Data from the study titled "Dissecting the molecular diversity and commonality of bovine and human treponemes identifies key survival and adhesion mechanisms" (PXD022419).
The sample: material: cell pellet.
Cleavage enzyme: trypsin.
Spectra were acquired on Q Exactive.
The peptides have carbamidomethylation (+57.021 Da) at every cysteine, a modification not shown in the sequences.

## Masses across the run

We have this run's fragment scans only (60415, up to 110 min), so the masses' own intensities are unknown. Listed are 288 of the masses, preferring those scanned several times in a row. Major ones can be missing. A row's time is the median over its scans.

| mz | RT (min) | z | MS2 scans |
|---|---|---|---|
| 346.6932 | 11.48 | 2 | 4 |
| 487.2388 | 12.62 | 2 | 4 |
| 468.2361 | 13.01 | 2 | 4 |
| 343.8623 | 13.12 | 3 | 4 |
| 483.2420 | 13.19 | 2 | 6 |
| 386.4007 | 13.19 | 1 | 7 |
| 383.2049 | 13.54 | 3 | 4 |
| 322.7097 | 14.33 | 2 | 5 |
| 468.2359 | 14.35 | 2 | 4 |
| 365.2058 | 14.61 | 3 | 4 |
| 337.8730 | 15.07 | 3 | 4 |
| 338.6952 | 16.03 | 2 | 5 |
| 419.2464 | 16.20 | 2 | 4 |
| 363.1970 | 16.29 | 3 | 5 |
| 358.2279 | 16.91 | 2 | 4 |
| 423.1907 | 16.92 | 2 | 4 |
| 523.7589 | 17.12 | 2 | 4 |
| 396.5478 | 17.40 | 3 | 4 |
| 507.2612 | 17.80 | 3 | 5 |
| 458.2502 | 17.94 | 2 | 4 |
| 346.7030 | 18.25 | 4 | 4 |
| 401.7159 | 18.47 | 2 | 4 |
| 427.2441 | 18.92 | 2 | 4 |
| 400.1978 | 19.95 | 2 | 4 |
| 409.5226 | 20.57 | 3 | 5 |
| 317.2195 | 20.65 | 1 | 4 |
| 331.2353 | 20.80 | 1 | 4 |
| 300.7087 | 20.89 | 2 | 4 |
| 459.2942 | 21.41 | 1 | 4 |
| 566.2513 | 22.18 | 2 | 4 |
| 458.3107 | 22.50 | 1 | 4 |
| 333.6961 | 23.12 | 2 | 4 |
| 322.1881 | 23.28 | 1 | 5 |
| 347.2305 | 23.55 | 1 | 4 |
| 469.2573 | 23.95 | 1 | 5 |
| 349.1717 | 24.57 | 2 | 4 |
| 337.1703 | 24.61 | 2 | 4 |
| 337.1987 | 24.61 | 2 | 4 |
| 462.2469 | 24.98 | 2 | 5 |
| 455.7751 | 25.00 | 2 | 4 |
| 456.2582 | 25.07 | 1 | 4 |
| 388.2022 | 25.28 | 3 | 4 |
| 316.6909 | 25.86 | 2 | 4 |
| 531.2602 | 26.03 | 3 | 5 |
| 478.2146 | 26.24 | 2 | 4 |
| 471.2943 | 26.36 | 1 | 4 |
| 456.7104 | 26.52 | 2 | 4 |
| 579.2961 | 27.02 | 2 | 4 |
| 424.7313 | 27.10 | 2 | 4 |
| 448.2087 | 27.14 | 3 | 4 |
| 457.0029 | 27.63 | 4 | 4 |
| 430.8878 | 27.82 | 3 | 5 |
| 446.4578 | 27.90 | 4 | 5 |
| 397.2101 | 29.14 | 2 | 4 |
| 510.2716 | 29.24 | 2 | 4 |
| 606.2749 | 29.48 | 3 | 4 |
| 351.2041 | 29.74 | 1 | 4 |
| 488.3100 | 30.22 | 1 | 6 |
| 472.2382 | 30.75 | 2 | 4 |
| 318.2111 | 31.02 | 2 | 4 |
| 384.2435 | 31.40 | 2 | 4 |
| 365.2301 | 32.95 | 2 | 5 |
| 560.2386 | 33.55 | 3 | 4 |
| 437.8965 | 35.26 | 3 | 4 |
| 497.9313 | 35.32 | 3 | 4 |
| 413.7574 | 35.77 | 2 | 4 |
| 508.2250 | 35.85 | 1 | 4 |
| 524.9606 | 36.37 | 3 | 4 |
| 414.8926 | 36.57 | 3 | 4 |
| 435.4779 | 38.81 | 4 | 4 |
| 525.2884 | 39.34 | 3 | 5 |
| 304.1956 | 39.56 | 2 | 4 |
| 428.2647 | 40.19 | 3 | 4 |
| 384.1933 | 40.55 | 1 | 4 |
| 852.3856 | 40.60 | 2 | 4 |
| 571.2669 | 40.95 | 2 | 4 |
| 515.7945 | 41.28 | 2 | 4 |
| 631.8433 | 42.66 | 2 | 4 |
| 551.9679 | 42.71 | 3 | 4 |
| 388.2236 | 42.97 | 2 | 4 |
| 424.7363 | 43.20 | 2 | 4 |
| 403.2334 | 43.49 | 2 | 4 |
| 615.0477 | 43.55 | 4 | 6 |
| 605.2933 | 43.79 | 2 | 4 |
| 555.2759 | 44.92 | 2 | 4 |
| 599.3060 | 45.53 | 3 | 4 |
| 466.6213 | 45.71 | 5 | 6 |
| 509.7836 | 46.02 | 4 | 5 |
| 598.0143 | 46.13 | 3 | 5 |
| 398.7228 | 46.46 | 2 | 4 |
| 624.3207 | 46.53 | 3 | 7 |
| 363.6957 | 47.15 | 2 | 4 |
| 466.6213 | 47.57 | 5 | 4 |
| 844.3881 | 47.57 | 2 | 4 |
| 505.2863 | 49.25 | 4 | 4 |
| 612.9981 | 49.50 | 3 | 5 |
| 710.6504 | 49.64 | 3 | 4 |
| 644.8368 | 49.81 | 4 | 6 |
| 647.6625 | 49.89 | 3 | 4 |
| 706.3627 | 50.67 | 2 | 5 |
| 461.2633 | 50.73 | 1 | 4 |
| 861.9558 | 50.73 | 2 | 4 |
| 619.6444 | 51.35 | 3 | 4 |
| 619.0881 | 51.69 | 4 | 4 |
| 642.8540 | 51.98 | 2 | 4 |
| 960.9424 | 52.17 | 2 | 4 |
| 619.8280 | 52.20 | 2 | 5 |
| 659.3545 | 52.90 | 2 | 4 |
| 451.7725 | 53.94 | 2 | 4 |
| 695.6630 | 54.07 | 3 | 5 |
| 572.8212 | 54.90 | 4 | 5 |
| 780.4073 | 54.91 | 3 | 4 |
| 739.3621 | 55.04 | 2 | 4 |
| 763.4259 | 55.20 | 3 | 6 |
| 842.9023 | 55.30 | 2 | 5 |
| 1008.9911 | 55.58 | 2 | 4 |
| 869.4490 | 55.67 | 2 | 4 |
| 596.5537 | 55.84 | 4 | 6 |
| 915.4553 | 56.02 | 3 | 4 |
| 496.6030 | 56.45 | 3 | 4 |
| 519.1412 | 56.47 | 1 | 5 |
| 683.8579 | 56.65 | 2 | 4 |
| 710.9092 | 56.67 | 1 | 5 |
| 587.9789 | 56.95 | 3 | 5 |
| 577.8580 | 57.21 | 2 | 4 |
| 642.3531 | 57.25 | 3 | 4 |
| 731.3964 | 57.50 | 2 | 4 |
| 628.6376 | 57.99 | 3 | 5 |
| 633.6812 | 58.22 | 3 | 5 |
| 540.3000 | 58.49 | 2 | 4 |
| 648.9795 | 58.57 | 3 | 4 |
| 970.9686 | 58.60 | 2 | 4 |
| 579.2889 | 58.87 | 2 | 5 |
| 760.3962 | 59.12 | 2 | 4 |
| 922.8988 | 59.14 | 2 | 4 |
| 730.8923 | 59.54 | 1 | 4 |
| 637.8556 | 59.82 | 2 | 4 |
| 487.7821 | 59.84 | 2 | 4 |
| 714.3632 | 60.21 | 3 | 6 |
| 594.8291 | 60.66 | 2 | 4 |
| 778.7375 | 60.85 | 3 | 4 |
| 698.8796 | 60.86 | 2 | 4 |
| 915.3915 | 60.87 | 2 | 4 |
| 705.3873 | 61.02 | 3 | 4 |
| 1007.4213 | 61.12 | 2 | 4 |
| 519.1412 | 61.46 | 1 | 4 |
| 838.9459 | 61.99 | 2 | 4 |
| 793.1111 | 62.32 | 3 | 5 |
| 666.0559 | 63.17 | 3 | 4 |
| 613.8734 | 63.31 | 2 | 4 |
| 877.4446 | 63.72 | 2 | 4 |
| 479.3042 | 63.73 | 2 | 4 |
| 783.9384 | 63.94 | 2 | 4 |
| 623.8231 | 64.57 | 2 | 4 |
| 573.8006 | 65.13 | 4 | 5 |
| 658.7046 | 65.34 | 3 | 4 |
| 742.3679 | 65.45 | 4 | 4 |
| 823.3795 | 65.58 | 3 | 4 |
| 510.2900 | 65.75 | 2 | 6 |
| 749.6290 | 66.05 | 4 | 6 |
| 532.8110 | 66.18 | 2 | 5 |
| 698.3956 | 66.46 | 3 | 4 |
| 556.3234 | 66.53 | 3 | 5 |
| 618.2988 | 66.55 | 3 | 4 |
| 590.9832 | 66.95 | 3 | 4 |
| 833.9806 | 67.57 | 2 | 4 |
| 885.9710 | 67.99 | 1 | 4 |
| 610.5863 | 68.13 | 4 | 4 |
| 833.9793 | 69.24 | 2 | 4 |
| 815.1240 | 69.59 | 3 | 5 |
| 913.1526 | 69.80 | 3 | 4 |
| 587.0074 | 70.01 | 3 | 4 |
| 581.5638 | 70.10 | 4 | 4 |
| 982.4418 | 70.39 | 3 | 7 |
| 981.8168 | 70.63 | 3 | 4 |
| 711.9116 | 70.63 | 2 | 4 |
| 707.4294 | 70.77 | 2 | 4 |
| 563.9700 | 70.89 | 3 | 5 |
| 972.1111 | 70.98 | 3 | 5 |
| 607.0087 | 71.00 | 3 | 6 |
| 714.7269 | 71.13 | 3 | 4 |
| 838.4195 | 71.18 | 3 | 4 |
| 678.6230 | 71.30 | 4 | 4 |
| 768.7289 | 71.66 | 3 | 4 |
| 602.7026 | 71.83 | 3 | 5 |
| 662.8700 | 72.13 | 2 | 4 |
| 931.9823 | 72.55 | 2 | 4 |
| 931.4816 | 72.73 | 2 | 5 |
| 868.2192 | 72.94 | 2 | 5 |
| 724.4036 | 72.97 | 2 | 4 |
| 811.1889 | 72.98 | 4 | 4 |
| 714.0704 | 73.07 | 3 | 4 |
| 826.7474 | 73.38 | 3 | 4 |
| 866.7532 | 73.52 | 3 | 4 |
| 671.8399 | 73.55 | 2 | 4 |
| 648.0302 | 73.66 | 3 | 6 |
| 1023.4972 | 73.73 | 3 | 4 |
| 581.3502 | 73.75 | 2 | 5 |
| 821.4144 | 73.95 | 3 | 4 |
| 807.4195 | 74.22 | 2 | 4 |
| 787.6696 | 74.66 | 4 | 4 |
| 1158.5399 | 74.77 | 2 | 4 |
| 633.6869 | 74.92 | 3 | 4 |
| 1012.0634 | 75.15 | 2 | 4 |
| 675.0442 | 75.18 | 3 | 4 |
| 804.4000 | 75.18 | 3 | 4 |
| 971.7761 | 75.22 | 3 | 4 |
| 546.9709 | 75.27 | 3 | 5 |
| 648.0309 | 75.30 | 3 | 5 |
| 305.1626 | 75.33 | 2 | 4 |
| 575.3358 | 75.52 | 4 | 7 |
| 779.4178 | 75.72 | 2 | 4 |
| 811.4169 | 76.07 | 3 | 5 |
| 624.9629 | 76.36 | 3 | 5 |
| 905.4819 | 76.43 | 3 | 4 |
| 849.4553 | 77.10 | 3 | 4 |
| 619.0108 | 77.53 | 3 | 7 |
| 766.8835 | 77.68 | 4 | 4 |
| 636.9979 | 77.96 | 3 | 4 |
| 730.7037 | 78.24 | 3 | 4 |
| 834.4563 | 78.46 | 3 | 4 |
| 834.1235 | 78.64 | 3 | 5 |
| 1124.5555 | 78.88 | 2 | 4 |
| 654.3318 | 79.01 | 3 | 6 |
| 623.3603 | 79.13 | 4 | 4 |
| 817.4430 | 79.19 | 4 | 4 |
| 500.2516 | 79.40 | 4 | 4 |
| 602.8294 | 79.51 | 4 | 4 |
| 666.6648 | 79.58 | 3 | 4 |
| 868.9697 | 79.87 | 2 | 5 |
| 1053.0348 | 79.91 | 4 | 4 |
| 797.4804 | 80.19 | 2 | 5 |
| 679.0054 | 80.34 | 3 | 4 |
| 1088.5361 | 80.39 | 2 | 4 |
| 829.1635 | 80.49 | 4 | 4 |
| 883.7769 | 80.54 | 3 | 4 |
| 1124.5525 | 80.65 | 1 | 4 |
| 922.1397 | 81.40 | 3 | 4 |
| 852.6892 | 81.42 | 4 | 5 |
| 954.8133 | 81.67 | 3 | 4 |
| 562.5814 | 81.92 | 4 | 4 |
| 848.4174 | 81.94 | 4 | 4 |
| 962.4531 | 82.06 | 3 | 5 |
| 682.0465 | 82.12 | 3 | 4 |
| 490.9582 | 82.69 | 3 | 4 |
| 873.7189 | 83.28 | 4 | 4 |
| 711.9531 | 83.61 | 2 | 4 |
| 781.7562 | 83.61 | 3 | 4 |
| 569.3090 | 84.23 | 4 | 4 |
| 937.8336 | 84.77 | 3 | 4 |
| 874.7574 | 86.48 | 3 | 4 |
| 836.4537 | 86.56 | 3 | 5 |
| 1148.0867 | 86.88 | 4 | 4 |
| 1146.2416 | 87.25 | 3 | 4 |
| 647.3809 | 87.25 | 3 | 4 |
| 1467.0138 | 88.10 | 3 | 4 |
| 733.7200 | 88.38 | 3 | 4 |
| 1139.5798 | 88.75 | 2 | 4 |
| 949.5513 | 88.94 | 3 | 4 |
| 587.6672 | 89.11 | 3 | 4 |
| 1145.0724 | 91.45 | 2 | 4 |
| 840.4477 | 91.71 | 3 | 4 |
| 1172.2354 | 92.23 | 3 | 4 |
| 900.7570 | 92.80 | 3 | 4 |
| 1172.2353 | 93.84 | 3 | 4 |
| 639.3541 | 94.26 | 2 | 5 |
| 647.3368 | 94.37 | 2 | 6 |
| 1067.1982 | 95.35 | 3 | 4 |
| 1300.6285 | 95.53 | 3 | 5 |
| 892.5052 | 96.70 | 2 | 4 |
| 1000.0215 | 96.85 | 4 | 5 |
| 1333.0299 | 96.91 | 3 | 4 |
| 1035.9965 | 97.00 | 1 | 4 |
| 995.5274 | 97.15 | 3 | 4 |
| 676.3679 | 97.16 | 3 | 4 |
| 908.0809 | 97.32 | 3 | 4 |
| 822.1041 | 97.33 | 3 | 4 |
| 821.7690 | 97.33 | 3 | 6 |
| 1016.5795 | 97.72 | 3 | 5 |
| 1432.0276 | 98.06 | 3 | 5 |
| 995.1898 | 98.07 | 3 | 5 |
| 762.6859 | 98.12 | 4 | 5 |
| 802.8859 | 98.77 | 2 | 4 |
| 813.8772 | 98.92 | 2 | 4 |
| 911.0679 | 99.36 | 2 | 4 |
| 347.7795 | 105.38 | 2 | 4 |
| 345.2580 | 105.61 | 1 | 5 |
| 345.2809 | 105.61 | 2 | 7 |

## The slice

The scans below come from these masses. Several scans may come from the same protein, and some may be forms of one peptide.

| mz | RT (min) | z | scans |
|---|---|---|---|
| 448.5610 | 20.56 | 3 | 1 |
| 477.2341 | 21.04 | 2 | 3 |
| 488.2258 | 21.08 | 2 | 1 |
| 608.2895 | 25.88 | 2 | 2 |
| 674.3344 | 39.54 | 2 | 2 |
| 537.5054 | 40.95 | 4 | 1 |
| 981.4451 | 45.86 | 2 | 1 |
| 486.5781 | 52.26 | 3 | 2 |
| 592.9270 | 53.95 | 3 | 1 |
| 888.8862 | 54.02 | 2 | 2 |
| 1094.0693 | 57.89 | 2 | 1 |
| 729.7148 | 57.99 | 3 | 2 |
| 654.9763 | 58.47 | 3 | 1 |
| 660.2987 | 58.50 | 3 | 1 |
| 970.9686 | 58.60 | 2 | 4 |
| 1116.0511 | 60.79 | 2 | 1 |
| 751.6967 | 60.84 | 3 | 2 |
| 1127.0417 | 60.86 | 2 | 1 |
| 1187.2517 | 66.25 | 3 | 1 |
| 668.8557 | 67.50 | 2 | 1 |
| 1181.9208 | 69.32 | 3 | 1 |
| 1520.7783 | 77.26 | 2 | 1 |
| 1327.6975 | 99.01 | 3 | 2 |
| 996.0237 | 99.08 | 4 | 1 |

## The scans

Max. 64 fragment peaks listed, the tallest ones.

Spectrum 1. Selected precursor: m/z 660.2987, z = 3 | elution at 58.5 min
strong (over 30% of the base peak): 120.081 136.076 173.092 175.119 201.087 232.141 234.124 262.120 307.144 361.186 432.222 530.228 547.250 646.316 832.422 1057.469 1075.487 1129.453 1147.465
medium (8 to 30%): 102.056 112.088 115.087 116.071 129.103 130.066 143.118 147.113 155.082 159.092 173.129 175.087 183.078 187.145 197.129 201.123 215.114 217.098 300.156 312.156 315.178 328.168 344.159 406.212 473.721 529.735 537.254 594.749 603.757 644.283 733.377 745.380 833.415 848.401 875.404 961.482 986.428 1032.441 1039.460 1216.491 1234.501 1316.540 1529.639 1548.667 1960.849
Marked peaks:
175.119 y1 +R
232.141 y2 +G
361.186 y3 +E
432.222 y4 +A
547.250 y5 +D
646.316 y6 +V
745.380 y7 +V
832.422 y8 +S
1316.540 y12
201.087 b2 +EA
300.156 b3 +V
1147.465 b10
1234.501 b11 +S
215.114 y2-NH3
344.159 y3-NH3
530.228 y5-NH3
183.078 b2-H2O
1129.453 b10-H2O
1216.491 b11-H2O
1529.639 b14-H2O
102.056 a1
173.092 a2
173.129 internal TV-CO
201.123 internal TV
112.088 imm R-NH3
120.081 imm F
136.076 imm Y
Candidate sequences: {"EAVYTVFPSDSVVDAEGR with a calcium ion in place of two protons (+37.947 Da) (unlocalised)": 0.90}
From: Ig-like domain-containing protein (TPHV1_120073, A0A0B7GQT3, Treponema phagedenis)

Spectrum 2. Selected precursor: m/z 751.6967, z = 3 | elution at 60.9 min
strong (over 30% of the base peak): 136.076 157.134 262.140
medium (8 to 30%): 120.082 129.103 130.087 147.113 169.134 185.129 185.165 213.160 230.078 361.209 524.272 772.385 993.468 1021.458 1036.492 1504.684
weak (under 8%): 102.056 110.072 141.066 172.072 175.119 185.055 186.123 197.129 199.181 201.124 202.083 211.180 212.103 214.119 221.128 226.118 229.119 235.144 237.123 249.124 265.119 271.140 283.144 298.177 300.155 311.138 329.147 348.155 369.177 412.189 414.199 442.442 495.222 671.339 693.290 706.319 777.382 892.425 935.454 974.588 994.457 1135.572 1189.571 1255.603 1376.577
Marked peaks: no ion series assigned
Candidate sequences: unknown

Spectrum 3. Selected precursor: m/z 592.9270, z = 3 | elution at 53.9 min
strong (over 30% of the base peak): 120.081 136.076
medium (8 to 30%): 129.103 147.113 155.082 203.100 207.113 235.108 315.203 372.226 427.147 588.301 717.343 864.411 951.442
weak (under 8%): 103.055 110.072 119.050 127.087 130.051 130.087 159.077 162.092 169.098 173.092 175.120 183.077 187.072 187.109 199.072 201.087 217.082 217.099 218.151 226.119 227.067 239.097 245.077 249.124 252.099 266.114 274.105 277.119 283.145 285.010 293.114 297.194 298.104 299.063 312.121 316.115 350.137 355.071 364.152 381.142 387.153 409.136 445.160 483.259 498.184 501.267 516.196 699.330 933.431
Marked peaks:
147.113 y1 +K
218.151 y2 +A
315.203 y3 +P
372.226 y4 +G
501.267 y5 +E
588.301 y6 +S
717.343 y7 +E
864.411 y8 +F
951.442 y9 +S
201.087 b2 +EA
445.160 b4 +ED
516.196 b5 +A
129.103 y1-H2O
130.087 y1-NH3
297.194 y3-H2O
483.259 y5-H2O
699.330 y7-H2O
933.431 y9-H2O
183.077 b2-H2O
312.121 b3-H2O
427.147 b4-H2O
498.184 b5-H2O
173.092 a2
127.087 internal GP-CO
155.082 internal GP
159.077 internal DA-CO
169.098 internal PA
187.072 internal DA
199.072 internal ES-H2O
207.113 internal AY-CO
217.082 internal ES
226.119 internal GPA
227.067 internal ED-H2O
235.108 internal AY
245.077 internal ED
249.124 internal FE-CO
274.105 internal SEG
277.119 internal FE
298.104 internal AED-H2O
316.115 internal AED
350.137 internal DAY
364.152 internal SFE
387.153 internal AEDA
120.081 imm F
136.076 imm Y
Candidate sequences: {"EAEDAYFSFESEGPAK": 0.99}
From: Ig-like domain-containing protein (TPHV1_120073, A0A0B7GQT3, Treponema phagedenis)

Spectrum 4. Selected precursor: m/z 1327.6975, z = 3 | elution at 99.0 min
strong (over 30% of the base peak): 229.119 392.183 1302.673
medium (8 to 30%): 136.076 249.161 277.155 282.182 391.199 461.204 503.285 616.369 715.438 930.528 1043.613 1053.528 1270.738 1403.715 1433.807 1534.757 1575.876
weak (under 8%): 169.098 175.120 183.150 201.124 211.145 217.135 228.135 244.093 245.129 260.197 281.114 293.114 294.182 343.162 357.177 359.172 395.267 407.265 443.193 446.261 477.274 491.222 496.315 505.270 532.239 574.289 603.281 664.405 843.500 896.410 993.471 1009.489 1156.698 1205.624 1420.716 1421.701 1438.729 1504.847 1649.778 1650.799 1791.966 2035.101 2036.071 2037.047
Marked peaks:
175.120 y1 +R
491.222 y4 +NSD
896.410 y7 +YLE
1009.489 y8 +I
1205.624 y10 +PV
1302.673 y11 +P
1403.715 y12 +T
1534.757 y13 +M
1649.778 y14 +D
277.155 b2 +LY
1053.528 b9
1438.729 b13
359.172 y3-H2O
1420.716 b13-H2O
1421.701 b13-NH3
249.161 a2
282.182 internal PIA
294.182 internal PPV
343.162 internal LDN
357.177 internal LEN
395.267 internal PIAL
407.265 internal PPVI
496.315 internal PIALT
136.076 imm Y
Candidate sequences: {"LYYTALDNVGNLTPIALTSVIVDMTPPVIYLENSDR": 0.90}
From: Ig-like domain-containing protein (TPHV1_120073, A0A0B7GQT3, Treponema phagedenis)

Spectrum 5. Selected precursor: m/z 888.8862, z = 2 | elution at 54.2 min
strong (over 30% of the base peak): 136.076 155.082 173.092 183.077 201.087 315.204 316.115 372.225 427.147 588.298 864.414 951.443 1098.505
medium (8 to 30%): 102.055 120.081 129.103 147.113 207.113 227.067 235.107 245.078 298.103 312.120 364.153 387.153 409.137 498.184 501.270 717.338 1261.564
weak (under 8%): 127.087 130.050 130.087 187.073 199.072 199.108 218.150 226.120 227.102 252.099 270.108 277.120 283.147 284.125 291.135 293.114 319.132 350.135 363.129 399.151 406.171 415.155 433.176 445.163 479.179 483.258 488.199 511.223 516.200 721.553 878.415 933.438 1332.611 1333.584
Same neutral mass as scan 3, in a different charge state and at about the same time. The peaks in common include that scan's y2, y3, y4, y5, y6, y7, y8 and y9.
Marked peaks:
147.113 y1 +K
218.150 y2 +A
315.204 y3 +P
372.225 y4 +G
501.270 y5 +E
588.298 y6 +S
717.338 y7 +E
864.414 y8 +F
951.443 y9 +S
1098.505 y10 +F
1261.564 y11 +Y
1332.611 y12 +A
201.087 b2 +EA
445.163 b4 +ED
516.200 b5 +A
129.103 y1-H2O
130.087 y1-NH3
483.258 y5-H2O
933.438 y9-H2O
183.077 b2-H2O
312.120 b3-H2O
427.147 b4-H2O
498.184 b5-H2O
102.055 a1
173.092 a2
488.199 a5
127.087 internal GP-CO
155.082 internal GP
187.073 internal DA
207.113 internal AY-CO
226.120 internal GPA
227.067 internal ED-H2O
235.107 internal AY
245.078 internal ED
277.120 internal FE
284.125 internal EGP
298.103 internal AED-H2O
316.115 internal AED
350.135 internal DAY
364.153 internal SFE
387.153 internal AEDA
479.179 internal EDAY
511.223 internal FSFE
120.081 imm F
136.076 imm Y
Candidate sequences: {"EAEDAYFSFESEGPAK": 0.98}
From: Ig-like domain-containing protein (TPHV1_120073, A0A0B7GQT3, Treponema phagedenis)

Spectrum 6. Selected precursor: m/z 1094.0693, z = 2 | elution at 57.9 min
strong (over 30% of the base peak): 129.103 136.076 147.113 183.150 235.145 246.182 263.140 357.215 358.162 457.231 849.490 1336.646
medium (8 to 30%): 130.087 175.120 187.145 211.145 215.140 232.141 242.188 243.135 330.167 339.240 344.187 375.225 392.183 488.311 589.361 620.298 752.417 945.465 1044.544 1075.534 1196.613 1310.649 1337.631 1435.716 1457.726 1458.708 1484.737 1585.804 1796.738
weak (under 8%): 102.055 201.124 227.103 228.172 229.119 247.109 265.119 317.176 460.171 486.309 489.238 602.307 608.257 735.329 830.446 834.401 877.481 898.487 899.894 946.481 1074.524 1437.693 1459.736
Marked peaks:
147.113 y1 +K
246.182 y2 +V
375.225 y3 +E
488.311 y4 +I
589.361 y5 +T
752.417 y6 +Y
1196.613 y10
1310.649 y11 +N
1457.726 y12 +F
1585.804 y13 +K
898.487 y15++ +PI
263.140 b2 +YV
392.183 b3 +E
489.238 b4 +P
602.307 b5 +I
877.481 b7 +KF
1336.646 b11
1435.716 b12 +V
129.103 y1-H2O
130.087 y1-NH3
228.172 y2-H2O
357.215 y3-H2O
1075.534 b9-NH3
235.145 a2
849.490 a7
183.150 internal PI-CO
187.145 internal TI-CO
201.124 internal VE-CO
211.145 internal PI
215.140 internal TI
227.103 internal EP
229.119 internal VE
242.188 internal IK
243.135 internal IE
247.109 internal YT-H2O
265.119 internal YT
339.240 internal PIK
460.171 internal NTED
486.309 internal PIKF
102.055 imm E
136.076 imm Y
Candidate sequences: {"YVEPIKFNTEDVYTIEVK": 0.99}
From: Ig-like domain-containing protein (TPHV1_120073, A0A0B7GQT3, Treponema phagedenis)

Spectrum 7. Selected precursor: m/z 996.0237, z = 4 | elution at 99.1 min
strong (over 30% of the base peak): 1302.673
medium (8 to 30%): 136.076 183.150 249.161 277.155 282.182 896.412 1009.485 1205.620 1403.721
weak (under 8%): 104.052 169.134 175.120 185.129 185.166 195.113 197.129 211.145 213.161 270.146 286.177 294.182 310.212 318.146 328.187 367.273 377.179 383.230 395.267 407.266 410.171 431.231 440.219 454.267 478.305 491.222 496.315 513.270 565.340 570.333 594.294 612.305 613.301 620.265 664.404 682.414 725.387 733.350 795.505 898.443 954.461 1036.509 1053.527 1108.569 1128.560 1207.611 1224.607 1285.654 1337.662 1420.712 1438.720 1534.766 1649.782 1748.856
The same neutral mass as scan 4, in a different charge state and at about the same time. The peaks in common include scan 4's y1, y4, y7, y10, y11, y12, y13 and y14.
Marked peaks:
175.120 y1 +R
377.179 y3 +SD
491.222 y4 +N
620.265 y5 +E
733.350 y6 +L
896.412 y7 +Y
1108.569 y9 +VI
1205.620 y10 +P
1302.673 y11 +P
1403.721 y12 +T
1534.766 y13 +M
1649.782 y14 +D
1748.856 y15 +V
277.155 b2 +LY
440.219 b3 +Y
612.305 b5 +TA
725.387 b6 +L
954.461 b8 +DN
1053.527 b9 +V
1438.720 b13
1285.654 y11-NH3
594.294 b5-H2O
1036.509 b9-NH3
1420.712 b13-H2O
249.161 a2
169.134 internal PV-CO
183.150 internal PI-CO
185.129 internal AL
185.166 internal VI-CO
195.113 internal PP
197.129 internal PV
211.145 internal PI
213.161 internal VI
282.182 internal PIA
286.177 internal TAL
294.182 internal PPV
310.212 internal PVI
328.187 internal IVD
383.230 internal TPIA
395.267 internal PIAL
407.266 internal PPVI
496.315 internal PIALT
570.333 internal PPVIY
104.052 imm M
136.076 imm Y
Candidate sequences: {"LYYTALDNVGNLTPIALTSVIVDMTPPVIYLENSDR": 0.99}
From: Ig-like domain-containing protein (TPHV1_120073, A0A0B7GQT3, Treponema phagedenis)

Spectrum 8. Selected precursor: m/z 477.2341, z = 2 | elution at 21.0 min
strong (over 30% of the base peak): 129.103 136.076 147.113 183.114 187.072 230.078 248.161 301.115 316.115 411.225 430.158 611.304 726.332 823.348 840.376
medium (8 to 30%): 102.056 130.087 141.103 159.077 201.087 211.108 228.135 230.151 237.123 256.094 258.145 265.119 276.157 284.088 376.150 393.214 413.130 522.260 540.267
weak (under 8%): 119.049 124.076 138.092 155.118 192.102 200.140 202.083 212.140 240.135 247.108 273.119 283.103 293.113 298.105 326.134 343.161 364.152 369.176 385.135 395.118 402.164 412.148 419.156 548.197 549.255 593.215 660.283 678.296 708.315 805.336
Marked peaks:
147.113 y1 +K
248.161 y2 +T
411.225 y3 +Y
540.267 y4 +E
611.304 y5 +A
726.332 y6 +D
840.376 y7 +N
228.135 b2 +IN
343.161 b3 +D
129.103 y1-H2O
130.087 y1-NH3
230.151 y2-H2O
393.214 y3-H2O
522.260 y4-H2O
708.315 y6-H2O
823.348 y7-NH3
211.108 b2-NH3
326.134 b3-NH3
200.140 a2
159.077 internal DA-CO
187.072 internal DA
201.087 internal AE
202.083 internal ND-CO
230.078 internal ND
237.123 internal YT-CO
247.108 internal YT-H2O
265.119 internal YT
293.113 internal EY
298.105 internal DAE-H2O
301.115 internal NDA
316.115 internal DAE
364.152 internal AEY
430.158 internal NDAE
102.056 imm E
136.076 imm Y
Candidate sequences: {"INDAEYTK": 0.99}
From: Ig-like domain-containing protein (TPHV1_120073, A0A0B7GQT3, Treponema phagedenis)

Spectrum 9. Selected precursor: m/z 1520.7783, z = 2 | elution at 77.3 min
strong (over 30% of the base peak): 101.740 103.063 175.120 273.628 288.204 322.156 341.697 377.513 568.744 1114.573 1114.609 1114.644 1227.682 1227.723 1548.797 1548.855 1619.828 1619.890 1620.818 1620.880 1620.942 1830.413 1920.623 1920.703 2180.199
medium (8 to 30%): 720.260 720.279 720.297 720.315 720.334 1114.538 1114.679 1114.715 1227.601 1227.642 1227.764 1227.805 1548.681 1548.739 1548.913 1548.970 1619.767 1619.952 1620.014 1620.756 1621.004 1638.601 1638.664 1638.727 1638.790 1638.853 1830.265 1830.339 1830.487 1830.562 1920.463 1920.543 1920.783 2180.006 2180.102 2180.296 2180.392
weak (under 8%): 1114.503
Marked peaks:
175.120 y1 +R
288.204 y2 +L
1114.609 y10
1227.723 y11 +I
1548.855 y14 +GTY
1619.890 y15 +A
322.156 a2
Candidate sequences: {"WYVSASDNLTGAGVAGTYIGTNLQALELR": 0.60}
From: Ig-like domain-containing protein (TPHV1_120073, A0A0B7GQT3, Treponema phagedenis), if the peptide is right

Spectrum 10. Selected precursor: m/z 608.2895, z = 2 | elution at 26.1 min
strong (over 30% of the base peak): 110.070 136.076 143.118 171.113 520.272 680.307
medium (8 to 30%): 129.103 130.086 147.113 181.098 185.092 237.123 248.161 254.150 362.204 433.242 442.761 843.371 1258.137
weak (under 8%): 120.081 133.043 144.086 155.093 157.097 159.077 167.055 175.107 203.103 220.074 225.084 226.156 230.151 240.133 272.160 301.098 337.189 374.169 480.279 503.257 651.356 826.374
Marked peaks:
147.113 y1 +K
248.161 y2 +T
362.204 y3 +N
433.242 y4 +A
520.272 y5 +S
680.307 y6 +C
843.371 y7 +Y
171.113 b2 +GL
272.160 b3 +T
129.103 y1-H2O
130.086 y1-NH3
230.151 y2-H2O
254.150 b3-H2O
143.118 a2
159.077 internal SA
175.107 internal TT-CO
185.092 internal TT-H2O
203.103 internal TT
374.169 internal SANT
133.043 imm C(cam)
136.076 imm Y
Candidate sequences: {"GLTTYCSANTK": 0.99}
From: Ig-like domain-containing protein (TPHV1_120073, A0A0B7GQT3, Treponema phagedenis)

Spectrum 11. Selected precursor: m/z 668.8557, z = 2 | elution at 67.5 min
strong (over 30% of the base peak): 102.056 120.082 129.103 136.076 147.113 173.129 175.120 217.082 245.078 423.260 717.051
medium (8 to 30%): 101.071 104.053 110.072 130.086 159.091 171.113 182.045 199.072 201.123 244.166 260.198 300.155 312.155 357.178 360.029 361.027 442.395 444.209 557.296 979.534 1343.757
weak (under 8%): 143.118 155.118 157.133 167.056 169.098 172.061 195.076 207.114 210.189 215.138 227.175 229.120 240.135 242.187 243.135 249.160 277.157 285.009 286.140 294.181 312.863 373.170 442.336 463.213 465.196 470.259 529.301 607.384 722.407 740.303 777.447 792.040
Marked peaks:
147.113 y1 +K
260.198 y2 +I
423.260 y3 +Y
607.384 y5 +AI
722.407 y6 +D
979.534 y9 +SGL
245.078 b2 +DE
129.103 y1-H2O
130.086 y1-NH3
242.187 y2-H2O
217.082 a2
286.140 internal GLD
300.155 internal LDA
357.178 internal GLDA
373.170 internal SGLD
102.056 imm E
136.076 imm Y
Candidate sequences: {"DELSGLDAIYIK": 0.99}
From: Ig-like domain-containing protein (TPHV1_120073, A0A0B7GQT3, Treponema phagedenis)

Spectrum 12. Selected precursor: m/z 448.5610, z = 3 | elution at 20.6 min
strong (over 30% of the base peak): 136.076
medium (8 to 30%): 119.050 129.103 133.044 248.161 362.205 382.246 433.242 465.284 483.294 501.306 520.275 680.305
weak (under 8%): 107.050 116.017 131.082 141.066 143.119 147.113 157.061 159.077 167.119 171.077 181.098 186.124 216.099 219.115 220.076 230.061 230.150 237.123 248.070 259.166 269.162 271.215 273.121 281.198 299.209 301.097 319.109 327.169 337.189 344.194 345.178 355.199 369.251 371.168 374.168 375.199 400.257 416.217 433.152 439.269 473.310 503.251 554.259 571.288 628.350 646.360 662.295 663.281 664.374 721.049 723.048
Compared with scan 10, the neutral mass is about 128.10 Da heavier. Recurring here: that scan's y1, y2, y3, y4, y5 and y6. Shifted by that mass: that scan's b2 to 299.209 (b3 here), b3 to 400.257 (b4 here).
Marked peaks:
147.113 y1 +K
248.161 y2 +T
362.205 y3 +N
433.242 y4 +A
520.275 y5 +S
680.305 y6 +C
186.124 b2 +KG
299.209 b3 +L
400.257 b4 +T
501.306 b5 +T
664.374 b6 +Y
129.103 y1-H2O
230.150 y2-H2O
344.194 y3-H2O
345.178 y3-NH3
416.217 y4-NH3
503.251 y5-NH3
662.295 y6-H2O
663.281 y6-NH3
281.198 b3-H2O
382.246 b4-H2O
483.294 b5-H2O
646.360 b6-H2O
271.215 a3
473.310 a5
131.082 internal SA-CO
141.066 internal SA-H2O
159.077 internal SA
216.099 internal NT
220.076 internal CS-CO
230.061 internal CS-H2O
248.070 internal CS
273.121 internal SAN
301.097 internal CSA-H2O
319.109 internal CSA
374.168 internal SANT
433.152 internal CSAN
133.044 imm C(cam)
136.076 imm Y
Candidate sequences: {"KGLTTYCSANTK": 0.99}
From: Ig-like domain-containing protein (TPHV1_120073, A0A0B7GQT3, Treponema phagedenis)

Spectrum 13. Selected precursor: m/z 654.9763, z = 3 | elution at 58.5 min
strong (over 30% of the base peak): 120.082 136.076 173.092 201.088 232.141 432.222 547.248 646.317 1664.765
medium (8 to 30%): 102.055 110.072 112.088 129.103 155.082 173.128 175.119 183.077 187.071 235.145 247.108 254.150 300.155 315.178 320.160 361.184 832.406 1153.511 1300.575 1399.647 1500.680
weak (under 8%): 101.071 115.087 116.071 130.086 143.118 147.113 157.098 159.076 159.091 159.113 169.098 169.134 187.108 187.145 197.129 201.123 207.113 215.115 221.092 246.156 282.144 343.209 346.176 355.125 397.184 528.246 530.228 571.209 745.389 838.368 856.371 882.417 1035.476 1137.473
Compared with scan 1, the neutral mass is about 15.97 Da lighter. The peaks in common include scan 1's y1, y2, y3, y4, y5, y6, y7 and y8. Shifted by that mass: scan 1's y12 to 1300.575.
Marked peaks:
175.119 y1 +R
232.141 y2 +G
361.184 y3 +E
432.222 y4 +A
547.248 y5 +D
646.317 y6 +V
745.389 y7 +V
832.406 y8 +S
1153.511 y11 +PSD[+21.9819]
1300.575 y12 +F
1399.647 y13 +V
1500.680 y14 +T
201.088 b2 +EA
300.155 b3 +V
215.115 y2-NH3
530.228 y5-NH3
183.077 b2-H2O
282.144 b3-H2O
102.055 a1
173.092 a2
159.076 internal DA-CO
159.113 internal SV-CO
169.098 internal SV-H2O
173.128 internal TV-CO
187.071 internal DA
187.108 internal SV
201.123 internal TV
112.088 imm R-NH3
120.082 imm F
136.076 imm Y
Candidate sequences: {"EAVYTVFPSDSVVDAEGR with a sodium ion in place of a proton (+21.982 Da) (unlocalised)": 0.90}
From: Ig-like domain-containing protein (TPHV1_120073, A0A0B7GQT3, Treponema phagedenis)

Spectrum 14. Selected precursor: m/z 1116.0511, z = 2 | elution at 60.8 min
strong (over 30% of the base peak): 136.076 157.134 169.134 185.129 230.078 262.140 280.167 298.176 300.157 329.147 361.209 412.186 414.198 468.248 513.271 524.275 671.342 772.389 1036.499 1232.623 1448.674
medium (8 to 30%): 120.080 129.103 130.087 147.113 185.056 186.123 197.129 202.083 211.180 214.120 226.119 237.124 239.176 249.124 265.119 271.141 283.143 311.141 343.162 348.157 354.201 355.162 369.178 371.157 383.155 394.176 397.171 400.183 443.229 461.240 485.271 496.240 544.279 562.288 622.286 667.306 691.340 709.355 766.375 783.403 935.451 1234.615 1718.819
Marked peaks:
147.113 y1 +K
262.140 y2 +D
361.209 y3 +V
524.275 y4 +Y
671.342 y5 +F
772.389 y6 +T
935.451 y7 +Y
1036.499 y8 +T
1232.623 y10 +PV
1718.819 y15
185.129 b2 +AI
300.157 b3 +D
414.198 b4 +N
513.271 b5 +V
783.403 b8 +GNV
129.103 y1-H2O
130.087 y1-NH3
397.171 b4-NH3
496.240 b5-NH3
667.306 b7-NH3
766.375 b8-NH3
157.134 a2
485.271 a5
169.134 internal PV-CO
186.123 internal NV-CO
197.129 internal PV
202.083 internal DN-CO
214.120 internal NV
230.078 internal DN
237.124 internal TY-CO
249.124 internal TF
265.119 internal TY
271.141 internal NVG
280.167 internal PVT-H2O
283.143 internal FY-CO
298.176 internal PVT
311.141 internal FY
329.147 internal DNV
343.162 internal IDN
394.176 internal YTF-H2O
412.186 internal YTF
461.240 internal PVTY
562.288 internal PVTYT
709.355 internal PVTYTF
120.080 imm F
136.076 imm Y
Candidate sequences: {"AIDNVGNVSEPVTYTFYVDK": 0.99}
From: Ig-like domain-containing protein (TPHV1_120073, A0A0B7GQT3, Treponema phagedenis)

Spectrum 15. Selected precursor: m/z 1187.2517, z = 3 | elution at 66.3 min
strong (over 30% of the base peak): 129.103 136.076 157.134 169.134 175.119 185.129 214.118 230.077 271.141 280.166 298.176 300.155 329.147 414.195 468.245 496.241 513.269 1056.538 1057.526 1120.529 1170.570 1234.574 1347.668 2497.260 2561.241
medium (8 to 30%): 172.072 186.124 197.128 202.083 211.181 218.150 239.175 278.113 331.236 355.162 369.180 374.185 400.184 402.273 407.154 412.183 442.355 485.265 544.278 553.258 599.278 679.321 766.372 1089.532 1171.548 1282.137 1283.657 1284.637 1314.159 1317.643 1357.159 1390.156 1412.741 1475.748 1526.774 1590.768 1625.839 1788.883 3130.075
Against scan 14, the neutral mass is about 1328.65 Da heavier. Recurring here: scan 14's b2, b3, b4 and b5. Shifted by that mass: scan 14's y1 to 1475.748 (y13 here), y2 to 1590.768 (y14 here), y10 to 2561.241 (y22 here).
Marked peaks:
175.119 y1 +R
679.321 y5
1120.529 y10
1234.574 y11 +N
1347.668 y12 +I
1475.748 y13 +K
1590.768 y14 +D
2561.241 y22
185.129 b2 +AI
300.155 b3 +D
414.195 b4 +N
513.269 b5 +V
1056.538 y10-CH4SO
1170.570 y11-CH4SO
1283.657 y12-CH4SO
1526.774 y14-CH4SO
1625.839 y15-CH4SO
2497.260 y22-CH4SO
496.241 b5-NH3
553.258 b6-NH3
766.372 b8-NH3
157.134 a2
271.141 internal NVG
280.166 internal PVT-H2O
298.176 internal PVT
329.147 internal DNV
412.183 internal YTF
136.076 imm Y
Candidate sequences: {"AIDNVGNVSEPVTYTFYVDKINPASSVEM[+15.9949]IDR": 0.90}
From: Ig-like domain-containing protein (TPHV1_120073, A0A0B7GQT3, Treponema phagedenis)

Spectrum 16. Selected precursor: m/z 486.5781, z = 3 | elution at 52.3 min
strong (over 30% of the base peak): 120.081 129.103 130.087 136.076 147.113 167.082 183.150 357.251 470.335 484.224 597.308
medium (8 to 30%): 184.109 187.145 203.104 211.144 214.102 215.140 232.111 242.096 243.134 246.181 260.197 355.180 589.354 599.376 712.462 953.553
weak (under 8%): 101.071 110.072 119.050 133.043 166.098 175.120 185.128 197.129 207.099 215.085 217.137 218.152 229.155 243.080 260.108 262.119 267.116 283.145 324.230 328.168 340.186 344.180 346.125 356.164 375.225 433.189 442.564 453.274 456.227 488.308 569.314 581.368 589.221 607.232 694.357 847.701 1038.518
Relative to scan 6, this peptide measures about 729.41 Da lighter. Recurring here: scan 6's y1, y2, y3, y4 and y5. Shifted by that mass: that scan's b11 to 607.232 (b5 here).
Marked peaks:
147.113 y1 +K
246.181 y2 +V
375.225 y3 +E
488.308 y4 +I
589.354 y5 +T
262.119 b2 +FN
607.232 b5 +TED
129.103 y1-H2O
130.087 y1-NH3
229.155 y2-NH3
589.221 b5-H2O
344.180 internal TIE
346.125 internal TED
120.081 imm F
136.076 imm Y
Candidate sequences: {"FNTEDVYTIEVK": 0.99}
From: Ig-like domain-containing protein (TPHV1_120073, A0A0B7GQT3, Treponema phagedenis)
Looks chimeric with: QMLELPLK, 2+, precursor 486.29. Ions: b2 260.108, y2 260.197, y3 357.251, y4 470.335, y5 599.376, y6 712.462

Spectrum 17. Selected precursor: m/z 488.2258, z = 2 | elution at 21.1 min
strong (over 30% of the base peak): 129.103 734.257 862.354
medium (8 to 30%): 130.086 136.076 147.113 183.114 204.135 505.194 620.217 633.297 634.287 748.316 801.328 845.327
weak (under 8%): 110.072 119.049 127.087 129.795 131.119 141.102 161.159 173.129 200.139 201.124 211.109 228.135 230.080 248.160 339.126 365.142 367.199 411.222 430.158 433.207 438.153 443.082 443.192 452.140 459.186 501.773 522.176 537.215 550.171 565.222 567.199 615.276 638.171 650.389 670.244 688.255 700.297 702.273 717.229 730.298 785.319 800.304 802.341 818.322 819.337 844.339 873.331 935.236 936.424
Relative to scan 8, the neutral mass is about 21.98 Da heavier. Recurring here: that scan's b2, y1, y2 and y3. Moved by the same mass: that scan's y5 to 633.297, y6 to 748.316, y7 to 862.354.
Marked peaks:
147.113 y1 +K
248.160 y2 +T
411.222 y3 +Y
633.297 y5 +AE[+21.9819]
748.316 y6 +D
862.354 y7 +N
228.135 b2 +IN
565.222 b5 +DAE[+21.9819]
129.103 y1-H2O
130.086 y1-NH3
615.276 y5-H2O
730.298 y6-H2O
844.339 y7-H2O
845.327 y7-NH3
211.109 b2-NH3
200.139 a2
452.140 internal NDAE[+21.9819]
136.076 imm Y
Candidate sequences: {"INDAEYTK plus a sodium ion in place of a proton (+21.982 Da), site not determined": 0.90}
From: Ig-like domain-containing protein (TPHV1_120073, A0A0B7GQT3, Treponema phagedenis)

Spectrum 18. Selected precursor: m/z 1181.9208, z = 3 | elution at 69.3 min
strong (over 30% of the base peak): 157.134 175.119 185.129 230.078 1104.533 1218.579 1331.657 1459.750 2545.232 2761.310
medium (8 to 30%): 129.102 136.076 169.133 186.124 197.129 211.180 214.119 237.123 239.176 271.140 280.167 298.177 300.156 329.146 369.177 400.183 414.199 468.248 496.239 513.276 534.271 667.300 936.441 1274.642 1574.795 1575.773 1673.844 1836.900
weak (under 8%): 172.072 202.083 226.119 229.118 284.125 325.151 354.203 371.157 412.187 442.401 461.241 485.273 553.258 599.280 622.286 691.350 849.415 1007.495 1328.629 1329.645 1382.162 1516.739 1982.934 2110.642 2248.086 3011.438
Relative to scan 15, this peptide measures about 15.99 Da lighter. Shared peaks include scan 15's b2, b3, b4, b5 and y1. Moved by the same mass: scan 15's y10 to 1104.533, y11 to 1218.579, y12 to 1331.657, y13 to 1459.750, y14 to 1574.795.
Marked peaks:
175.119 y1 +R
534.271 y4 +MID
849.415 y7 +SVE
936.441 y8 +S
1007.495 y9 +A
1104.533 y10 +P
1218.579 y11 +N
1331.657 y12 +I
1459.750 y13 +K
1574.795 y14 +D
1673.844 y15 +V
1836.900 y16 +Y
2248.086 y19 +YTF
2545.232 y22 +PVT
2761.310 y24 +SE
185.129 b2 +AI
300.156 b3 +D
414.199 b4 +N
513.276 b5 +V
1328.629 y23-H2O++
496.239 b5-NH3
553.258 b6-NH3
667.300 b7-NH3
157.134 a2
485.273 a5
169.133 internal PV-CO
172.072 internal GN
186.124 internal NV-CO
197.129 internal PV
202.083 internal DN-CO
214.119 internal NV
229.118 internal ID
230.078 internal DN
271.140 internal NVG
280.167 internal PVT-H2O
298.177 internal PVT
329.146 internal DNV
412.187 internal YTF
461.241 internal PVTY
136.076 imm Y
Candidate sequences: {"AIDNVGNVSEPVTYTFYVDKINPASSVEMIDR": 0.99}
From: Ig-like domain-containing protein (TPHV1_120073, A0A0B7GQT3, Treponema phagedenis)

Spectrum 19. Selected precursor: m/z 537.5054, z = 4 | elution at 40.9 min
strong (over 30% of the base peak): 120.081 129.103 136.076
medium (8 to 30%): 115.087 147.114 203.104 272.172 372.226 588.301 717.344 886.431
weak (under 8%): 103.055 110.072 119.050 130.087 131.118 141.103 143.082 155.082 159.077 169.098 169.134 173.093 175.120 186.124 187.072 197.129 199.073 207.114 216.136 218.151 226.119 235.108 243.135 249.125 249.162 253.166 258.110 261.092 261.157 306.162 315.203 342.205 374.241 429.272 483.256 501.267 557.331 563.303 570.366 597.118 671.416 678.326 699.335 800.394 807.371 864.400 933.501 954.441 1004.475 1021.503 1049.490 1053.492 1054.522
Against scan 3, the neutral mass is about 370.23 Da heavier. Shared peaks include scan 3's y1, y2, y3, y4, y5, y6 and y7. Moved by the same mass: scan 3's b5 to 886.431 (b9 here).
Marked peaks:
147.114 y1 +K
218.151 y2 +A
315.203 y3 +P
372.226 y4 +G
501.267 y5 +E
588.301 y6 +S
717.344 y7 +E
186.124 b2 +GK
886.431 b9
1049.490 b10 +Y
129.103 y1-H2O
130.087 y1-NH3
699.335 y7-H2O
169.098 b2-NH3
226.119 b3-NH3
483.256 b5-NH3
1021.503 a10
155.082 internal GP
159.077 internal DA-CO
187.072 internal DA
207.114 internal AY-CO
235.108 internal AY
120.081 imm F
136.076 imm Y
Candidate sequences: {"GKGKEAEDAYFSFESEGPAK": 0.99}
From: Ig-like domain-containing protein (TPHV1_120073, A0A0B7GQT3, Treponema phagedenis)
Looks chimeric with: AADFTPVLNK, 2+, precursor 538.30. Ions: b2 143.082, b3 258.110, y2 261.157, y3 374.241, y5 570.366, y6 671.416, y8 933.501

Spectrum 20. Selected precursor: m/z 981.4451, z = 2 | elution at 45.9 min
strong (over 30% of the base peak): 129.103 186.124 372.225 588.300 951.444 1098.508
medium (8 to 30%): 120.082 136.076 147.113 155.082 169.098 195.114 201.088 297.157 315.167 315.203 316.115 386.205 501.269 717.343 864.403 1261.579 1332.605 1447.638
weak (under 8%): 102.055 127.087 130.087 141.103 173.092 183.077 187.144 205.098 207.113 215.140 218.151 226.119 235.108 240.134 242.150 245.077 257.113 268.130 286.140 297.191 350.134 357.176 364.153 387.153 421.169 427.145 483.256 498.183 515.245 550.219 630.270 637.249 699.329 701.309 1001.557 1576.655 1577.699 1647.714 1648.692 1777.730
Against scan 3, the neutral mass is about 185.12 Da heavier. The peaks in common include scan 3's y2, y3, y4, y5, y6, y7, y8 and y9. Shifted by that mass: that scan's b2 to 386.205 (b4 here), b4 to 630.270 (b6 here), b5 to 701.309 (b7 here).
Marked peaks:
147.113 y1 +K
218.151 y2 +A
315.203 y3 +P
372.225 y4 +G
501.269 y5 +E
588.300 y6 +S
717.343 y7 +E
864.403 y8 +F
951.444 y9 +S
1098.508 y10 +F
1261.579 y11 +Y
1332.605 y12 +A
1447.638 y13 +D
1576.655 y14 +E
1647.714 y15 +A
186.124 b2 +GK
315.167 b3 +E
386.205 b4 +A
515.245 b5 +E
630.270 b6 +D
701.309 b7 +A
129.103 y1-H2O
130.087 y1-NH3
297.191 y3-H2O
483.256 y5-H2O
699.329 y7-H2O
169.098 b2-NH3
297.157 b3-H2O
127.087 internal GP-CO
155.082 internal GP
173.092 internal EA-CO
183.077 internal EA-H2O
201.088 internal EA
207.113 internal AY-CO
226.119 internal GPA
235.108 internal AY
245.077 internal ED
316.115 internal AED
350.134 internal DAY
364.153 internal SFE
387.153 internal AEDA
102.055 imm E
120.082 imm F
136.076 imm Y
Candidate sequences: {"GKEAEDAYFSFESEGPAK": 0.99}
From: Ig-like domain-containing protein (TPHV1_120073, A0A0B7GQT3, Treponema phagedenis)

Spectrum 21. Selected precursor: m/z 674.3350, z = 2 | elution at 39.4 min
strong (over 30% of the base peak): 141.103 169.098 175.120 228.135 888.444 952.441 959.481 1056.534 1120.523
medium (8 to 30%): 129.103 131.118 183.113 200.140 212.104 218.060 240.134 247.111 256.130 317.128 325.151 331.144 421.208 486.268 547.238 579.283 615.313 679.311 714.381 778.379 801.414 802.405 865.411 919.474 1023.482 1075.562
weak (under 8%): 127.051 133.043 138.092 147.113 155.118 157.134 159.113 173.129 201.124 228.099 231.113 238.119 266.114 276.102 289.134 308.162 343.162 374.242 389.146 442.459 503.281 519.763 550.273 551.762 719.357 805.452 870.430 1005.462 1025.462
Against scan 15, the neutral mass is about 2212.08 Da lighter. The peaks in common include that scan's y1, y5 and y10.
Marked peaks:
175.120 y1 +R
550.273 y4 +M[+15.9949]ID
679.311 y5 +E
778.379 y6 +V
865.411 y7 +S
952.441 y8 +S
1023.482 y9 +A
1120.523 y10 +P
228.135 b2 +IN
486.268 y4-CH4SO
615.313 y5-CH4SO
714.381 y6-CH4SO
801.414 y7-CH4SO
888.444 y8-CH4SO
959.481 y9-CH4SO
1005.462 y9-H2O
1056.534 y10-CH4SO
551.762 y10-H2O++
308.162 b3-NH3
200.140 a2
238.119 internal PAS-H2O
256.130 internal PAS
343.162 internal PASS
Candidate sequences: {"INPASSVEM[+15.9949]IDR": 0.99}
From: Ig-like domain-containing protein (TPHV1_120073, A0A0B7GQT3, Treponema phagedenis)
Looks chimeric with: ICGVTVTDENLK, 2+, precursor 674.84. Ions: y1 147.113, b3 331.144, y3 374.242, y4 503.281, y6 719.357, y8 919.474, y10 1075.562

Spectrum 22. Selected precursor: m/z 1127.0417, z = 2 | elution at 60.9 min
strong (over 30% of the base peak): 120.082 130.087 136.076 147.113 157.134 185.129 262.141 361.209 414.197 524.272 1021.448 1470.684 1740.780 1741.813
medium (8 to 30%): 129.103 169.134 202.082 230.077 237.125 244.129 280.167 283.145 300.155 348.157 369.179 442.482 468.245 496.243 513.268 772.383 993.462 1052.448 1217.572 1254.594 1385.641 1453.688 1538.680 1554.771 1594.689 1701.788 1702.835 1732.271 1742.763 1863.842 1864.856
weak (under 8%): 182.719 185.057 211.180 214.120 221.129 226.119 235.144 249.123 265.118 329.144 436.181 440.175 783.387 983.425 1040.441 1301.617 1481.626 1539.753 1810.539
Against scan 14, the neutral mass is about 21.98 Da heavier. Recurring here: scan 14's b4, b5, b8, y1, y2, y3, y4 and y6. Shifted by that mass: that scan's y15 to 1740.780.
Marked peaks:
147.113 y1 +K
262.141 y2 +D
361.209 y3 +V
524.272 y4 +Y
772.383 y6 +TF
1470.684 y12
1740.780 y15 +GNV
185.129 b2 +AI
300.155 b3 +D
414.197 b4 +N
513.268 b5 +V
783.387 b8 +GNV
1021.448 b10 +SE[+21.9819]
1217.572 b12 +PV
129.103 y1-H2O
130.087 y1-NH3
244.129 y2-H2O
496.243 b5-NH3
1301.617 b13-NH3
157.134 a2
993.462 a10
202.082 internal DN-CO
214.120 internal NV
221.129 internal TF-CO
230.077 internal DN
237.125 internal TY-CO
249.123 internal TF
265.118 internal TY
329.144 internal DNV
120.082 imm F
136.076 imm Y
Candidate sequences: {"AIDNVGNVSEPVTYTFYVDK with a sodium ion in place of a proton (+21.982 Da); the site is not settled": 0.90}
From: Ig-like domain-containing protein (TPHV1_120073, A0A0B7GQT3, Treponema phagedenis)

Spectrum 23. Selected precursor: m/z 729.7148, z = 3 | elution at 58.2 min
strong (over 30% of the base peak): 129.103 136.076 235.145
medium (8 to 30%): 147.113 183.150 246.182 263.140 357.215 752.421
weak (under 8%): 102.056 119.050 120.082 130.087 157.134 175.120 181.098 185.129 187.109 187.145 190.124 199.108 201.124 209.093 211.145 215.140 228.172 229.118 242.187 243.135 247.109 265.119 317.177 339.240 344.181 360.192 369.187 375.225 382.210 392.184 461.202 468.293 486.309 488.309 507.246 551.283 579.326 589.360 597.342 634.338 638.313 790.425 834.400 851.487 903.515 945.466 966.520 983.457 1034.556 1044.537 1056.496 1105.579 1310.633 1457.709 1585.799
Same neutral mass as scan 6, in a different charge state and at about the same time. Recurring here: scan 6's y2, y3, y4, y5, y6, y11, y12 and y13.
Marked peaks:
147.113 y1 +K
246.182 y2 +V
375.225 y3 +E
488.309 y4 +I
589.360 y5 +T
752.421 y6 +Y
851.487 y7 +V
966.520 y8 +D
1310.633 y11 +NTE
1457.709 y12 +F
1585.799 y13 +K
263.140 b2 +YV
392.184 b3 +E
129.103 y1-H2O
130.087 y1-NH3
228.172 y2-H2O
357.215 y3-H2O
235.145 a2
183.150 internal PI-CO
187.145 internal TI-CO
201.124 internal VE-CO
211.145 internal PI
215.140 internal TI
229.118 internal VE
242.187 internal IK
243.135 internal IE
247.109 internal YT-H2O
265.119 internal YT
339.240 internal PIK
344.181 internal TIE
486.309 internal PIKF
507.246 internal YTIE
102.056 imm E
120.082 imm F
136.076 imm Y
Candidate sequences: {"YVEPIKFNTEDVYTIEVK": 0.99}
From: Ig-like domain-containing protein (TPHV1_120073, A0A0B7GQT3, Treponema phagedenis)

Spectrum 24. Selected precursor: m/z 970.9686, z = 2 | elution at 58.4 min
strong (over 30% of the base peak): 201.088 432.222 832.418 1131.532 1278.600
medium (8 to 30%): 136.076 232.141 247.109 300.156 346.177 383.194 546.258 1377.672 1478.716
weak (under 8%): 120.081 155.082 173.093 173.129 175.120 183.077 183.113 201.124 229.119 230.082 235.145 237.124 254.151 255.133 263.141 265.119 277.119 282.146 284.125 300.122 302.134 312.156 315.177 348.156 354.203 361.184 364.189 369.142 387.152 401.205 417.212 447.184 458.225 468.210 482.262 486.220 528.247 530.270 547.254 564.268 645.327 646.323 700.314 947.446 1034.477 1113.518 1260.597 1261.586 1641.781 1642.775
Relative to scan 13, the neutral mass is about 21.98 Da lighter. The peaks in common include scan 13's b3, y1, y2, y3, y4, y5, y6 and y8. Shifted by that mass: that scan's y11 to 1131.532, y12 to 1278.600, y13 to 1377.672, y14 to 1478.716.
Marked peaks:
175.120 y1 +R
232.141 y2 +G
361.184 y3 +E
432.222 y4 +A
547.254 y5 +D
646.323 y6 +V
832.418 y8 +SV
947.446 y9 +D
1034.477 y10 +S
1131.532 y11 +P
1278.600 y12 +F
1377.672 y13 +V
1478.716 y14 +T
1641.781 y15 +Y
201.088 b2 +EA
300.156 b3 +V
564.268 b5 +YT
1113.518 y11-H2O
1260.597 y12-H2O
1261.586 y12-NH3
183.077 b2-H2O
282.146 b3-H2O
546.258 b5-H2O
645.327 b6-H2O
173.093 a2
173.129 internal TV-CO
183.113 internal TV-H2O
201.124 internal TV
235.145 internal VY-CO
237.124 internal YT-CO
247.109 internal YT-H2O
263.141 internal VY
265.119 internal YT
284.125 internal DSV-H2O
300.122 internal PSD
302.134 internal DSV
346.177 internal VYT-H2O
364.189 internal VYT
387.152 internal PSDS
401.205 internal DSVV
486.220 internal PSDSV
120.081 imm F
136.076 imm Y
1642.775 y15 13C
Candidate sequences: {"EAVYTVFPSDSVVDAEGR": 0.99}
From: Ig-like domain-containing protein (TPHV1_120073, A0A0B7GQT3, Treponema phagedenis)

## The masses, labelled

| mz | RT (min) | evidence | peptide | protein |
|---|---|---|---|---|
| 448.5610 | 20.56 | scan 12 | KGLTTYCSANTK | Ig-like domain-containing protein (A0A0B7GQT3) |
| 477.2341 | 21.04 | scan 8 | INDAEYTK | Ig-like domain-containing protein (A0A0B7GQT3) |
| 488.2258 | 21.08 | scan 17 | INDAEYTK + a sodium ion in place of a proton (+21.982 Da) (site open) | Ig-like domain-containing protein (A0A0B7GQT3) |
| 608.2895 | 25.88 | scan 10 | GLTTYCSANTK | Ig-like domain-containing protein (A0A0B7GQT3) |
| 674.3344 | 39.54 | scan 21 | INPASSVEM[+15.9949]IDR | Ig-like domain-containing protein (A0A0B7GQT3) |
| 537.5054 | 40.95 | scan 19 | GKGKEAEDAYFSFESEGPAK | Ig-like domain-containing protein (A0A0B7GQT3) |
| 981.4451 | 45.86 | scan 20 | GKEAEDAYFSFESEGPAK | Ig-like domain-containing protein (A0A0B7GQT3) |
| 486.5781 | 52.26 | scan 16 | FNTEDVYTIEVK | Ig-like domain-containing protein (A0A0B7GQT3) |
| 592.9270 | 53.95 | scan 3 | EAEDAYFSFESEGPAK | Ig-like domain-containing protein (A0A0B7GQT3) |
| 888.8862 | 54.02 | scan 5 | EAEDAYFSFESEGPAK | Ig-like domain-containing protein (A0A0B7GQT3) |
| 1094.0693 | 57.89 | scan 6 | YVEPIKFNTEDVYTIEVK | Ig-like domain-containing protein (A0A0B7GQT3) |
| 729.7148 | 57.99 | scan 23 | YVEPIKFNTEDVYTIEVK | Ig-like domain-containing protein (A0A0B7GQT3) |
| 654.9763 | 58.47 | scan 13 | EAVYTVFPSDSVVDAEGR with a sodium ion in place of a proton (+21.982 Da); the site is not settled | Ig-like domain-containing protein (A0A0B7GQT3) |
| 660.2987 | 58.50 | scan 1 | EAVYTVFPSDSVVDAEGR + a calcium ion in place of two protons (+37.947 Da) (site open) | Ig-like domain-containing protein (A0A0B7GQT3) |
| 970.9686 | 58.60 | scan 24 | EAVYTVFPSDSVVDAEGR | Ig-like domain-containing protein (A0A0B7GQT3) |
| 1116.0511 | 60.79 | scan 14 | AIDNVGNVSEPVTYTFYVDK | Ig-like domain-containing protein (A0A0B7GQT3) |
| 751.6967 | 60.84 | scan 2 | unknown | - |
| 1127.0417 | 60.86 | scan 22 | AIDNVGNVSEPVTYTFYVDK, carrying a sodium ion in place of a proton (+21.982 Da) at an undetermined site | Ig-like domain-containing protein (A0A0B7GQT3) |
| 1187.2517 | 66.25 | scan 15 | AIDNVGNVSEPVTYTFYVDKINPASSVEM[+15.9949]IDR | Ig-like domain-containing protein (A0A0B7GQT3) |
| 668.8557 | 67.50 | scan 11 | DELSGLDAIYIK | Ig-like domain-containing protein (A0A0B7GQT3) |
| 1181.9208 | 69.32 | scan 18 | AIDNVGNVSEPVTYTFYVDKINPASSVEMIDR | Ig-like domain-containing protein (A0A0B7GQT3) |
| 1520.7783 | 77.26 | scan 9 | WYVSASDNLTGAGVAGTYIGTNLQALELR (uncertain) | Ig-like domain-containing protein (A0A0B7GQT3), if the peptide is right |
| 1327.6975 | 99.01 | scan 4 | LYYTALDNVGNLTPIALTSVIVDMTPPVIYLENSDR | Ig-like domain-containing protein (A0A0B7GQT3) |
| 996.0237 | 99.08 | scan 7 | LYYTALDNVGNLTPIALTSVIVDMTPPVIYLENSDR | Ig-like domain-containing protein (A0A0B7GQT3) |

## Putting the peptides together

- Scans 1, 3, 4, 5, 6, 7, 8, 10, 11, 12, 13, 14, 15, 16, 17, 18, 19, 20, 21, 22, 23 and 24: 14 peptides of Ig-like domain-containing protein (TPHV1_120073, A0A0B7GQT3, Treponema phagedenis). These scans cover residues 130-141, 171-226, 231-248 and 263-332 of its 392 residues. Scan 9 may belong here too.